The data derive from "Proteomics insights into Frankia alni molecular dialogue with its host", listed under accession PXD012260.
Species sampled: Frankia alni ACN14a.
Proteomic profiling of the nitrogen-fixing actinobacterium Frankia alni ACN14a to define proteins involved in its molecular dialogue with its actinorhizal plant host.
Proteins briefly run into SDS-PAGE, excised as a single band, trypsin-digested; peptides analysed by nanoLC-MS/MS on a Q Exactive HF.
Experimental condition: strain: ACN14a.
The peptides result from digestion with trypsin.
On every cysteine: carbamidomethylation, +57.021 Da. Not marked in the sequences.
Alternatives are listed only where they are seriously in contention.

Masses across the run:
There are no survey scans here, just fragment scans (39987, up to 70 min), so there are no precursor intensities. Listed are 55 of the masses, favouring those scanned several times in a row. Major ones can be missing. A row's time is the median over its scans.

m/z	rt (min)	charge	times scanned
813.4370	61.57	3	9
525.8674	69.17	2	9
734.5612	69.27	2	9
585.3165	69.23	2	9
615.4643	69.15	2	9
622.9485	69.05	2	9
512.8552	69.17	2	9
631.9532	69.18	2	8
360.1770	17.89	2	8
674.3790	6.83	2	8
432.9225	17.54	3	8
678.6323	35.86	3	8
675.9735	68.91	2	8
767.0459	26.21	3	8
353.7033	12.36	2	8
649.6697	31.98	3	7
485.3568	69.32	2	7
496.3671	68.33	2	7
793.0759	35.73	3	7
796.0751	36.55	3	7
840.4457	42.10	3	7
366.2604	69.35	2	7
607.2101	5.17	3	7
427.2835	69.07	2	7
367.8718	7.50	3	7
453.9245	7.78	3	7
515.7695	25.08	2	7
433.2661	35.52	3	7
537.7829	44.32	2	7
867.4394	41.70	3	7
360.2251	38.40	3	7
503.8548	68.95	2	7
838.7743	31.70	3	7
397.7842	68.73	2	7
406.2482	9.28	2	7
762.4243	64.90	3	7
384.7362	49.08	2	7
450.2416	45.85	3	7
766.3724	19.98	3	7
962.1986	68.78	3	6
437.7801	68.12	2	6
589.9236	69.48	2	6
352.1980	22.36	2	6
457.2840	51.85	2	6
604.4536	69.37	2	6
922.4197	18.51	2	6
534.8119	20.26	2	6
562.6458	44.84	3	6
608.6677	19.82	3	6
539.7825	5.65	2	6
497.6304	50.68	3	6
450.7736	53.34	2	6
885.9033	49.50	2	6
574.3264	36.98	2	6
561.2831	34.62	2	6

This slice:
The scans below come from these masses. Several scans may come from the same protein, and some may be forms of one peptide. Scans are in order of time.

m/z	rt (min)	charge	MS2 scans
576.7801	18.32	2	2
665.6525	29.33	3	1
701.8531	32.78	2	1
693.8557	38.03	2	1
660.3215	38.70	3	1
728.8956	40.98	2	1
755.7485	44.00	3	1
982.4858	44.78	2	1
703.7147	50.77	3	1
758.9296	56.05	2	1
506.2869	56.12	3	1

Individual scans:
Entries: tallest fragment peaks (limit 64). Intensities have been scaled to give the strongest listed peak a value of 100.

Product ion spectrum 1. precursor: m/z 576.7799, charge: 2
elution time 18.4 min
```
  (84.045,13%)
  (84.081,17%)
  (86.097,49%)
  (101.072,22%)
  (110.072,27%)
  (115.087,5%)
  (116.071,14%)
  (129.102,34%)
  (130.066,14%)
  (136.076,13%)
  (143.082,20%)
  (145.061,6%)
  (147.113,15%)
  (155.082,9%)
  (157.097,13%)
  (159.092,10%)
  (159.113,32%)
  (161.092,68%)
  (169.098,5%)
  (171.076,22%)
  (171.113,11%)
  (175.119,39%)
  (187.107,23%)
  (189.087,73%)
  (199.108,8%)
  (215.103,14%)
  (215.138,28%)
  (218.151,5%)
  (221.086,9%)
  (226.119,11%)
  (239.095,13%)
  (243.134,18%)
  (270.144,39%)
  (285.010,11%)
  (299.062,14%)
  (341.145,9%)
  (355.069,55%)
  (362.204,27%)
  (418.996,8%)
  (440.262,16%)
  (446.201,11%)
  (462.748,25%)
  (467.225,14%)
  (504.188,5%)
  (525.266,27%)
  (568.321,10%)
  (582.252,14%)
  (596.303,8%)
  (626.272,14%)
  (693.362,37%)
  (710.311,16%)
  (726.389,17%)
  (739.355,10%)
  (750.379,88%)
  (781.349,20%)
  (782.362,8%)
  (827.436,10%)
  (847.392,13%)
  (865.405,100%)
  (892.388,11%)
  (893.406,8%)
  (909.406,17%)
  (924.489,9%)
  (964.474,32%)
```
Candidate: TSVDGPAYGSAK
P(correct): 99%
Fragment ions: imm(K-NH3) (84.081), y(1)-H2O (129.102), imm(Y) (136.076), int. GS (145.061), y(1) (147.113), int. GP (155.082), int. SV-CO (159.113), a(2) (161.092), int. PA (169.098), b(2)-H2O (171.076), int. SV (187.107), b(2) (189.087), int. VD (215.103), y(2) (218.151), int. GPA (226.119), b(3)-H2O (270.144), int. DGPA (341.145), y(4) (362.204), y(5) (525.266), y(6) (596.303), y(7) (693.362), y(8) (750.379), y(9)-H2O (847.392), y(9) (865.405), y(10) (964.474)

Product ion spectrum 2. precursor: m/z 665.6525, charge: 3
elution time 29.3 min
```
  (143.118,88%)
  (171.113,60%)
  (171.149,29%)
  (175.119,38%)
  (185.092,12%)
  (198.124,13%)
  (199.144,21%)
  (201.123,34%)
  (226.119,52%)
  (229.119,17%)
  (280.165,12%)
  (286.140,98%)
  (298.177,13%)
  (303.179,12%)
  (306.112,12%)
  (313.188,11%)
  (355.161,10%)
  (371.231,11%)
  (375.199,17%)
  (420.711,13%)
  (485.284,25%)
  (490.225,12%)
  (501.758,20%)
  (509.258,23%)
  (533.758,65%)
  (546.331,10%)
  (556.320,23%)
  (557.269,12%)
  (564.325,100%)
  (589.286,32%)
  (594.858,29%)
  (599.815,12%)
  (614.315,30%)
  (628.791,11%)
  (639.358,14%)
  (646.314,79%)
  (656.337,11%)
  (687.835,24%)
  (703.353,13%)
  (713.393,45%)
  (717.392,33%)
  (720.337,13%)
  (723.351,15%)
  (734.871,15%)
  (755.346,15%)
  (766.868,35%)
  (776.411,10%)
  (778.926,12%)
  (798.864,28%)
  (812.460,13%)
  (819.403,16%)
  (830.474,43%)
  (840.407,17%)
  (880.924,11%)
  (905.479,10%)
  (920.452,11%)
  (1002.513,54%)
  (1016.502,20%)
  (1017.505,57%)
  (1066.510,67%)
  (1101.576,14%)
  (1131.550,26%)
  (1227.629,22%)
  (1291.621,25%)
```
Candidate: GLDLSAM(ox)PQPEHM(ox)APAAAR
P(correct): 99%
Fragment ions: a(2) (143.118), b(2) (171.113), y(1) (175.119), b(3) (286.140), int. SAM(ox) (306.112), int. QPE (355.161), y(8)++ (420.711), y(5) (485.284), y(10)-CH4SO++ (501.758), y(10)++ (533.758), y(6) (556.320), y(12)-CH4SO++ (614.315), y(7)-CH4SO (639.358), y(12)++ (646.314), y(7) (703.353), y(14)-CH4SO++ (723.351), y(14)++ (755.346), y(15)-CH4SO++ (766.868), y(8)-CH4SO (776.411), y(15)++ (798.864), y(8) (840.407), y(10)-CH4SO (1002.513), y(10) (1066.510), y(12)-CH4SO (1227.629), y(12) (1291.621)
Likely co-fragmented peptide: SDPSIIKVDAER, charge 2, m/z 665.35; its peaks: y(3) (375.199), y(4) (490.225), y(6) (717.392), y(7) (830.474)

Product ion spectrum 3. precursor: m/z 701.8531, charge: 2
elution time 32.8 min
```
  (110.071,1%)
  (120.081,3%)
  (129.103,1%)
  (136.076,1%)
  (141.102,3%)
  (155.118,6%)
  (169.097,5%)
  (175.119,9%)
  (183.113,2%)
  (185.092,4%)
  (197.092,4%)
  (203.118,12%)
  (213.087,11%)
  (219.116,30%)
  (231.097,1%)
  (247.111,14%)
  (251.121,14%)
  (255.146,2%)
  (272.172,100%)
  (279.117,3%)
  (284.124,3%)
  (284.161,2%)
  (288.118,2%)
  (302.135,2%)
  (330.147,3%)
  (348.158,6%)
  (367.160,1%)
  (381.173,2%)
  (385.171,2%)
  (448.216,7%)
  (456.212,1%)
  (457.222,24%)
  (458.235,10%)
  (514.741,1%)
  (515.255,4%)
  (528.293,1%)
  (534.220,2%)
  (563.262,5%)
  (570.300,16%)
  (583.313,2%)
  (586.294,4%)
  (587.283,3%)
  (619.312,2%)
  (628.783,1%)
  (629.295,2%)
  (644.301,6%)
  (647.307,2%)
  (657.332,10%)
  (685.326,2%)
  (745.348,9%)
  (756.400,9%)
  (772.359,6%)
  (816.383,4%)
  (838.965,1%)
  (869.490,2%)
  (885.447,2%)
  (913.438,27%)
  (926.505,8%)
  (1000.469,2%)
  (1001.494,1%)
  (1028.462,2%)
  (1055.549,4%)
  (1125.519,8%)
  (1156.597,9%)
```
Candidate: M(ox)VTEGLVAAGADPR
P(correct): 99%
Fragment ions: y(1) (175.119), b(2)-CH4SO (183.113), int. DP-CO (185.092), int. DP (213.087), a(2) (219.116), int. TE (231.097), b(2) (247.111), y(2)-NH3 (255.146), y(2) (272.172), int. ADP (284.124), b(3)-CH4SO (284.161), int. TEG (288.118), b(3)-H2O (330.147), b(3) (348.158), y(4) (458.235), y(5) (515.255), b(5) (534.220), b(6)-CH4SO (583.313), y(6) (586.294), a(6) (619.312), b(6)-H2O (629.295), b(6) (647.307), y(7) (657.332), y(8) (756.400), y(9) (869.490), y(10) (926.505), y(11) (1055.549), y(12) (1156.597)
Likely co-fragmented peptide: FMPDPATGEPGER, charge 2, m/z 702.32; its peaks: b(2) (279.117), y(5) (587.283), y(6) (644.301), y(7) (745.348), y(8) (816.383), y(9) (913.438), y(10) (1028.462), y(11) (1125.519)

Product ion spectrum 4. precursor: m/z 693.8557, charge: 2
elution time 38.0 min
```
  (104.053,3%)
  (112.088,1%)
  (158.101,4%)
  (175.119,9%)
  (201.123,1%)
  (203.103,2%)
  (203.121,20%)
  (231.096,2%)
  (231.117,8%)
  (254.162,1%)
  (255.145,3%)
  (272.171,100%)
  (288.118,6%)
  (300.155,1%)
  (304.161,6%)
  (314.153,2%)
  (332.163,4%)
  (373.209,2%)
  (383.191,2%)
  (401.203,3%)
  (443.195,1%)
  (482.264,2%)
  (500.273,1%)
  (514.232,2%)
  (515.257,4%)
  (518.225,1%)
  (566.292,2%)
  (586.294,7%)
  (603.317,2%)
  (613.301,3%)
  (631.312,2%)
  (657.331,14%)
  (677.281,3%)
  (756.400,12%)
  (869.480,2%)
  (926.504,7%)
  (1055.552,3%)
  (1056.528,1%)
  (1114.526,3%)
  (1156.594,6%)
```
Compared with scan 3, the neutral mass is about 15.99 Da lighter. Shared peaks include that scan's y(5), y(6), y(7), y(8), y(9), y(10), y(11) and y(12). Shifted by that mass: scan 3's b(2) to 231.117, b(3) to 332.163, b(5) to 518.225, b(6) to 631.312.
Candidate: MVTEGLVAAGADPR
P(correct): 99%
Fragment ions: imm(M) (104.053), imm(R-NH3) (112.088), y(1) (175.119), int. VT (201.123), int. TE-CO (203.103), a(2) (203.121), int. TE (231.096), b(2) (231.117), y(2)-H2O (254.162), y(2)-NH3 (255.145), y(2) (272.171), int. TEG (288.118), int. EGL (300.155), b(3)-H2O (314.153), b(3) (332.163), int. TEGL (401.203), b(4)-H2O (443.195), y(5) (515.257), b(5) (518.225), y(6) (586.294), a(6) (603.317), b(6)-H2O (613.301), b(6) (631.312), y(7) (657.331), y(8) (756.400), y(9) (869.480), y(10) (926.504), y(11) (1055.552), y(12) (1156.594)

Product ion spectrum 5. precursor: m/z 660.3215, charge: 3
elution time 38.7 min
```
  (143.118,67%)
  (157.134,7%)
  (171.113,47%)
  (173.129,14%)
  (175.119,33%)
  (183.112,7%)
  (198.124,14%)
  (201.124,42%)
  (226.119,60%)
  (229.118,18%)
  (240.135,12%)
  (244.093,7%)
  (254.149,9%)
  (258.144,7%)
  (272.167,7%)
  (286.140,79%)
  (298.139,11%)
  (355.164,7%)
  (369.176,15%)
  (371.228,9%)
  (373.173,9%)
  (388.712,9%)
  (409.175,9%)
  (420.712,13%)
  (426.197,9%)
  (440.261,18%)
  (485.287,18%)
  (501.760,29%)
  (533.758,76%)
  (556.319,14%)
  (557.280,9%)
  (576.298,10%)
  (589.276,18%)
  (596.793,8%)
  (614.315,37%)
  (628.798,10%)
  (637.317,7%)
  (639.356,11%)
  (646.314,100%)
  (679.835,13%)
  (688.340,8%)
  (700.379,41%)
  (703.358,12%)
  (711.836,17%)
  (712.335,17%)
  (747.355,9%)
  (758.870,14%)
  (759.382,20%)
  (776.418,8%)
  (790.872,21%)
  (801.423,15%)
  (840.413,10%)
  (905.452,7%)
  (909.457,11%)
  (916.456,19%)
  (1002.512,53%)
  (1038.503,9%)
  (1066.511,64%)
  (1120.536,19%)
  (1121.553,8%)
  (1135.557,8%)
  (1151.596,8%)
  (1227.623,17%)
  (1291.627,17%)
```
Compared with scan 2, the neutral mass is about 15.99 Da lighter. Shared peaks include that scan's y(6), y(7), y(8), y(8)++, y(10), y(10)++, y(12) and y(12)++. Moved by the same mass, divided by the ion's charge: scan 2's y(14)++ to 747.355, y(15)++ to 790.872.
Candidate: GLDLSAMPQPEHM(ox)APAAAR
P(correct): 99%
Fragment ions: a(2) (143.118), b(2) (171.113), int. LS-CO (173.129), y(1) (175.119), int. LS-H2O (183.112), int. PQ-CO (198.124), int. LS (201.124), int. PQ (226.119), int. LD (229.118), int. APA (240.135), a(3) (258.144), b(3) (286.140), int. QPE (355.164), y(8)-CH4SO++ (388.712), y(8)++ (420.712), y(5) (485.287), y(10)-CH4SO++ (501.760), y(10)++ (533.758), y(6) (556.319), y(11)-NH3++ (589.276), y(12)-CH4SO++ (614.315), y(12)-H2O++ (637.317), y(7)-CH4SO (639.356), y(12)++ (646.314), y(13)-CH4SO++ (679.835), b(7) (688.340), y(7) (703.358), y(13)++ (711.836), y(13)++ isotope (712.335), y(14)++ (747.355), y(15)-CH4SO++ (758.870), y(8)-CH4SO (776.418), y(15)++ (790.872), y(8) (840.413), y(10)-CH4SO (1002.512), y(10) (1066.511), y(12)-CH4SO (1227.623), y(12) (1291.627)

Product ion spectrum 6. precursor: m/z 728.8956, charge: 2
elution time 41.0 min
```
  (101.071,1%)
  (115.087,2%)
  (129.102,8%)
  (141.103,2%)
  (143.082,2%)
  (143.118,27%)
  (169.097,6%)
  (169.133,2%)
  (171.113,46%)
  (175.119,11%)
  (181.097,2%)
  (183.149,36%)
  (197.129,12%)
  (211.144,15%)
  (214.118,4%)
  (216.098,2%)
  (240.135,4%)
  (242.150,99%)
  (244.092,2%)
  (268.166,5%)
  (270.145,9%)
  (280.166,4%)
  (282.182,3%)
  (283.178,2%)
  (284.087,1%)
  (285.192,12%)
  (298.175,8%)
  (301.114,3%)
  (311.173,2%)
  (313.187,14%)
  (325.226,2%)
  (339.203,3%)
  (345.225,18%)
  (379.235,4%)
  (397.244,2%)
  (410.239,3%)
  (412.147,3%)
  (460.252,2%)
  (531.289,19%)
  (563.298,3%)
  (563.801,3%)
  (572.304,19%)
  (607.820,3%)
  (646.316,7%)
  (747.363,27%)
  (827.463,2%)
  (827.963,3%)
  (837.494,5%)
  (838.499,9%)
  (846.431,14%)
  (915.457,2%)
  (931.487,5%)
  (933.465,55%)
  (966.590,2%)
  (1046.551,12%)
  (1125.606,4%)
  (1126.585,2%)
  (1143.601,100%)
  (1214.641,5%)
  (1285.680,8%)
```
Candidate: AVAAPISVTDADAVR isolated at M+1
P(correct): 99%
Fragment ions: int. AA-CO (115.087), int. AP-CO (141.103), int. AA (143.082), a(2) (143.118), int. AP (169.097), b(2) (171.113), y(1) (175.119), int. PI-CO (183.149), int. PI (211.144), int. AAP (240.135), b(3) (242.150), int. PIS-H2O (280.166), int. API (282.182), a(4) (285.192), int. PIS (298.175), b(4) (313.187), int. VAAP (339.203), y(3) (345.225), int. PISV (397.244), b(5) (410.239), y(4) (460.252), y(5) (531.289), y(11)-H2O++ (563.298), y(11)-H2O++ isotope (563.801), y(11)++ (572.304), y(12)++ (607.820), y(6) (646.316), y(7) (747.363), y(8) (846.431), y(9)-H2O (915.457), y(9) (933.465), y(10) (1046.551), y(11)-NH3 (1126.585), y(11) (1143.601), y(12) (1214.641), y(13) (1285.680)

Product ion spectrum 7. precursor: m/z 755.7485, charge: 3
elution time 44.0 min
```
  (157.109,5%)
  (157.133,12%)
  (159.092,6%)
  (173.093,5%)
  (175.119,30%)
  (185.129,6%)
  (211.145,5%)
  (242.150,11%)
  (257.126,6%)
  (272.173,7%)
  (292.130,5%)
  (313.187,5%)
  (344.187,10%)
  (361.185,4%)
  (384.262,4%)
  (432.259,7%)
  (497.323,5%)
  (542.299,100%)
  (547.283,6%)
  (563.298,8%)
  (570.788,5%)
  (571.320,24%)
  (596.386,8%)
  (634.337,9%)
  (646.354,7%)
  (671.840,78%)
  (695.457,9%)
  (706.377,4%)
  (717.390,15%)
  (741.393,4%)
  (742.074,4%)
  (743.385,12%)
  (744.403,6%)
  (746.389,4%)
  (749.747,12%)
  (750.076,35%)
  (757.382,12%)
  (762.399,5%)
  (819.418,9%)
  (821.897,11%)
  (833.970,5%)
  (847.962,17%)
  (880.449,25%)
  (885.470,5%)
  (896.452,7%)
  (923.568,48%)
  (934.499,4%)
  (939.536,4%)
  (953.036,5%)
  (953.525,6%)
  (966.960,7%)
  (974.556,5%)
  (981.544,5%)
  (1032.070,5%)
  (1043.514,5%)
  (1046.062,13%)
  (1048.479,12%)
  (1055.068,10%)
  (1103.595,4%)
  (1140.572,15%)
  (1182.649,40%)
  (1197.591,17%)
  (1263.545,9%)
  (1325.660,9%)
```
Candidate: RGAIVVVLDSGDGLRGEPLGER
P(correct): 99%
Fragment ions: y(1)-H2O (157.109), int. AI-CO (157.133), y(1) (175.119), int. AI (185.129), int. PL (211.145), int. GAI (242.150), y(3) (361.185), b(5) (497.323), y(10)++ (542.299), y(5) (571.320), b(6) (596.386), y(13)++ (671.840), b(7) (695.457), p-H2O+++ (749.747), p-NH3+++ (750.076), y(7) (757.382), b(17)++ (847.962), y(8)-NH3 (896.452), b(9) (923.568), y(18)++ (934.499), b(19)++ (953.036), b(20)++ (981.544), b(21)++ (1046.062), y(21)++ (1055.068), b(12) (1182.649), y(13)-NH3 (1325.660)
Likely co-fragmented peptide: TAYTLRPDDDDWGQAGTMVR, charge 3, m/z 756.68; its peaks: b(2) (173.093), y(5) (563.298), y(6) (634.337), y(8) (819.418), b(11) (1263.545)

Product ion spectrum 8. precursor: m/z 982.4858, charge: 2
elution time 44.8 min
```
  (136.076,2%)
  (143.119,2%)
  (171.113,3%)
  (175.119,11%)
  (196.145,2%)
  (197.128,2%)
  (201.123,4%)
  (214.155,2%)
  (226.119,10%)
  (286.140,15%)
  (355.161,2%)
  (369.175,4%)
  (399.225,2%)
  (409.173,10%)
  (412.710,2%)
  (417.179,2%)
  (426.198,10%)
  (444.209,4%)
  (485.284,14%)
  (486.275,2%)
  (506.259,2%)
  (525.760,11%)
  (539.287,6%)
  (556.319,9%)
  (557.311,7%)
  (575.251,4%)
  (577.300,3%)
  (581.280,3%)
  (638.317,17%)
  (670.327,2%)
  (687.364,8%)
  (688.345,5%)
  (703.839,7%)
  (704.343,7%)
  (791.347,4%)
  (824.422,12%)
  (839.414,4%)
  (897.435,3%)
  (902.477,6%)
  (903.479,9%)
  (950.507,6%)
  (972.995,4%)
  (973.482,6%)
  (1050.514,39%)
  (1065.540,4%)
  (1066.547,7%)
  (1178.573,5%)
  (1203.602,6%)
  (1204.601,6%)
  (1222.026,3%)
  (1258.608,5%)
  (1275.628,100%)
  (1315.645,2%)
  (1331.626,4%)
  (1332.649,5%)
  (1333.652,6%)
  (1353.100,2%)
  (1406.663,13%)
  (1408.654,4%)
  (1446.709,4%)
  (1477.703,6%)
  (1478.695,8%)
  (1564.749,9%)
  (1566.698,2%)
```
Candidate: GLDLSAMPQPEHMAPAAAR isolated at M+1
P(correct): 99%
Fragment ions: a(2) (143.119), b(2) (171.113), y(1) (175.119), int. LS (201.123), int. PQ (226.119), b(3) (286.140), int. QPE (355.161), b(4) (399.225), y(5) (485.284), y(10)++ (525.760), b(6)-H2O (539.287), y(6) (556.319), y(11)-NH3++ (581.280), y(12)++ (638.317), b(7)-H2O (670.327), y(7) (687.364), y(13)++ (703.839), y(13)++ isotope (704.343), y(8) (824.422), y(16)++ (839.414), y(10) (1050.514), y(11) (1178.573), y(12) (1275.628), y(13) (1406.663), y(14) (1477.703), b(14) (1478.695), y(15) (1564.749)

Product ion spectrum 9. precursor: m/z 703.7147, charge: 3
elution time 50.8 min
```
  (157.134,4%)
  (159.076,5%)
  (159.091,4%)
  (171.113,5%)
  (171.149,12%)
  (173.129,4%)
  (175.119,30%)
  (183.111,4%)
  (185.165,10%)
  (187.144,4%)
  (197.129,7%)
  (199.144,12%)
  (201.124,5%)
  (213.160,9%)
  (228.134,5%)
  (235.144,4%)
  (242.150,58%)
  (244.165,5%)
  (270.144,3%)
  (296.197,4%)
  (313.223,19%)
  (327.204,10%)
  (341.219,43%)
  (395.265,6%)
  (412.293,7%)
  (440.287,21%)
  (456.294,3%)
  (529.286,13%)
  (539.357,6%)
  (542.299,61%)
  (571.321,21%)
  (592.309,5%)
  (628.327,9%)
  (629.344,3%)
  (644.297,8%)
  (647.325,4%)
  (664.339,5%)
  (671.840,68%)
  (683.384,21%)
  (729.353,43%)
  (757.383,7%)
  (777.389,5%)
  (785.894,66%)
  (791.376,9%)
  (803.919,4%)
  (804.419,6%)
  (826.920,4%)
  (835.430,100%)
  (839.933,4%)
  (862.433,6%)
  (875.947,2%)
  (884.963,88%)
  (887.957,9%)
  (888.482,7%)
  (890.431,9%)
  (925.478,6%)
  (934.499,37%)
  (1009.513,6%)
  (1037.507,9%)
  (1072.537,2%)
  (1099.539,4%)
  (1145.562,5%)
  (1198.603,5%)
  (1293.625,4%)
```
Against scan 7, the neutral mass is about 156.10 Da lighter. Shared peaks include that scan's y(1), y(5), y(7), y(10)++, y(13)++ and y(18)++. Shifted by that mass: scan 7's b(5) to 341.219 (b(4) here), b(6) to 440.287 (b(5) here), b(7) to 539.357 (b(6) here).
Candidate: GAIVVVLDSGDGLRGEPLGER
P(correct): 99%
Fragment ions: int. GL (171.113), int. VV-CO (171.149), y(1) (175.119), int. IV-CO (185.165), int. VV (199.144), int. IV (213.160), b(3) (242.150), a(4) (313.223), b(4) (341.219), a(5) (412.293), b(5) (440.287), b(6) (539.357), y(10)++ (542.299), y(5) (571.321), y(12)++ (628.327), y(13)++ (671.840), y(14)++ (729.353), y(7) (757.383), y(15)-NH3++ (777.389), y(15)++ (785.894), y(16)-NH3++ (826.920), y(16)++ (835.430), y(17)++ (884.963), y(18)++ (934.499)

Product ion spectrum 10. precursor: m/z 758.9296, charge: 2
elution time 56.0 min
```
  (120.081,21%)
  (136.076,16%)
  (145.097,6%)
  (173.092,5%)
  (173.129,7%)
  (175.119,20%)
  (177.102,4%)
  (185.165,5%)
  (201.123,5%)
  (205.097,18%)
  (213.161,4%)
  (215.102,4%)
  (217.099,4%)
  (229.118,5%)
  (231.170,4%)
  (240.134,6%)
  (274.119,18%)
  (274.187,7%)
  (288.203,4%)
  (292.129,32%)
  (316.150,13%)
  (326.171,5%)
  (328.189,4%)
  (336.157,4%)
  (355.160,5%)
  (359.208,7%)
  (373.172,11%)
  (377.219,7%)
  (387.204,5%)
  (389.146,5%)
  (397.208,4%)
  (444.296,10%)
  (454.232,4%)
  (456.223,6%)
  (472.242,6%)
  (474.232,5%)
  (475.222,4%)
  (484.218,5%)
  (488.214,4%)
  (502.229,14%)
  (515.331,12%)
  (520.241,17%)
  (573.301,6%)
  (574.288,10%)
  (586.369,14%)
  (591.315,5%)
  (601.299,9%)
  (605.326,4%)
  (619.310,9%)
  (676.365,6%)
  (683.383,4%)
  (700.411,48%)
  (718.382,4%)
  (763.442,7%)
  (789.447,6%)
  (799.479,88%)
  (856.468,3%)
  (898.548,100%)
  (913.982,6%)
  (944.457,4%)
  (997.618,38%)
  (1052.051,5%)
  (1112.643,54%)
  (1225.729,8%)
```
Candidate: FGSLDVVVNAAGIVR
P(correct): 99%
Fragment ions: imm(F) (120.081), int. SL-CO (173.129), y(1) (175.119), a(2) (177.102), int. IV-CO (185.165), int. SL (201.123), b(2) (205.097), int. IV (213.161), int. DV (215.102), int. LD (229.118), b(3)-H2O (274.119), y(2) (274.187), b(3) (292.129), int. SLD (316.150), int. LDV (328.189), int. GSLD (373.172), b(4)-H2O (387.204), y(4) (444.296), b(5)-H2O (502.229), y(5) (515.331), b(5) (520.241), y(6) (586.369), a(6) (591.315), b(6)-H2O (601.299), b(6) (619.310), y(7)-NH3 (683.383), y(7) (700.411), b(7) (718.382), y(8) (799.479), y(9) (898.548), y(10) (997.618), y(11) (1112.643), y(12) (1225.729)

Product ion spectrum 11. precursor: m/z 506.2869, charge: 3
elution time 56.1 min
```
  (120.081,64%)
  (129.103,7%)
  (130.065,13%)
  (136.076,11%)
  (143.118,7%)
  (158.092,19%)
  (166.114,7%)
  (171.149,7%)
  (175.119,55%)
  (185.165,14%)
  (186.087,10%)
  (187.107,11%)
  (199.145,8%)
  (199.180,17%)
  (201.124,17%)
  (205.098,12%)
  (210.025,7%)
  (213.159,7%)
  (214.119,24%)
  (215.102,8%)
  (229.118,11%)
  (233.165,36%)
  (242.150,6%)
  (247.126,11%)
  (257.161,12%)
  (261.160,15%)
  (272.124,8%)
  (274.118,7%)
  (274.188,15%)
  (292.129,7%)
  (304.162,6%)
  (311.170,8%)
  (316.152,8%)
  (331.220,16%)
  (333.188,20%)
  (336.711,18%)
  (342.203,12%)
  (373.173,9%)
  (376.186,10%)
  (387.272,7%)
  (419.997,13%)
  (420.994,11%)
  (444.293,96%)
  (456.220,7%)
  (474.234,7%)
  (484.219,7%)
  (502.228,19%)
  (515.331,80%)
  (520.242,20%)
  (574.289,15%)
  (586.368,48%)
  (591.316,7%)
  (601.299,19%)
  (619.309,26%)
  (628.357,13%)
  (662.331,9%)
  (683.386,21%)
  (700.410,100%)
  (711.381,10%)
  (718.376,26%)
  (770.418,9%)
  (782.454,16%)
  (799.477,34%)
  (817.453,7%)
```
Same neutral mass as scan 10, in a different charge state and at about the same time. The peaks in common include that scan's b(7), y(1), y(2), y(4), y(5), y(6), y(7) and y(8).
Candidate: FGSLDVVVNAAGIVR
P(correct): 99%
Fragment ions: imm(F) (120.081), y(1)-NH3 (158.092), int. VV-CO (171.149), y(1) (175.119), int. IV-CO (185.165), int. NA (186.087), int. DV-CO (187.107), int. VV (199.145), int. SL (201.124), b(2) (205.098), int. IV (213.159), int. VN (214.119), int. DV (215.102), int. LD (229.118), int. AGI (242.150), y(2)-NH3 (257.161), b(3)-H2O (274.118), y(2) (274.188), b(3) (292.129), int. SLD (316.152), int. GSLD (373.173), y(3) (387.272), y(4) (444.293), b(5)-H2O (502.228), y(5) (515.331), b(5) (520.242), y(6) (586.368), a(6) (591.316), b(6)-H2O (601.299), b(6) (619.309), y(7)-NH3 (683.386), y(7) (700.410), b(7) (718.376), y(8)-NH3 (782.454), y(8) (799.477), b(8) (817.453)

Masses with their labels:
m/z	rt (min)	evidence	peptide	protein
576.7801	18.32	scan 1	TSVDGPAYGSAK	Oxidoreductase (Q0REX8)
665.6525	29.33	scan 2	GLDLSAM(ox)PQPEHM(ox)APAAAR	Oxidoreductase (Q0REX8)
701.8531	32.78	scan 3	M(ox)VTEGLVAAGADPR	Oxidoreductase (Q0REX8)
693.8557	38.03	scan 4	MVTEGLVAAGADPR	Oxidoreductase (Q0REX8)
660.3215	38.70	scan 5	GLDLSAMPQPEHM(ox)APAAAR	Oxidoreductase (Q0REX8)
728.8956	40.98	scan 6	AVAAPISVTDADAVR isolated at M+1	Oxidoreductase (Q0REX8)
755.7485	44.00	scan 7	RGAIVVVLDSGDGLRGEPLGER	Oxidoreductase (Q0REX8)
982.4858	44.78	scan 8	GLDLSAMPQPEHMAPAAAR isolated at M+1	Oxidoreductase (Q0REX8)
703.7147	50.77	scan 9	GAIVVVLDSGDGLRGEPLGER	Oxidoreductase (Q0REX8)
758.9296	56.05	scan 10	FGSLDVVVNAAGIVR	Oxidoreductase (Q0REX8)
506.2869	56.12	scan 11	FGSLDVVVNAAGIVR	Oxidoreductase (Q0REX8)

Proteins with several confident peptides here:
- Scans 1, 2, 3, 4, 5, 6, 7, 8, 9, 10 and 11: 7 peptides of Oxidoreductase (FRAAL5341, Q0REX8). These scans cover residues 40-61, 77-91, 101-115, 173-184 and 215-247 of its 578 residues.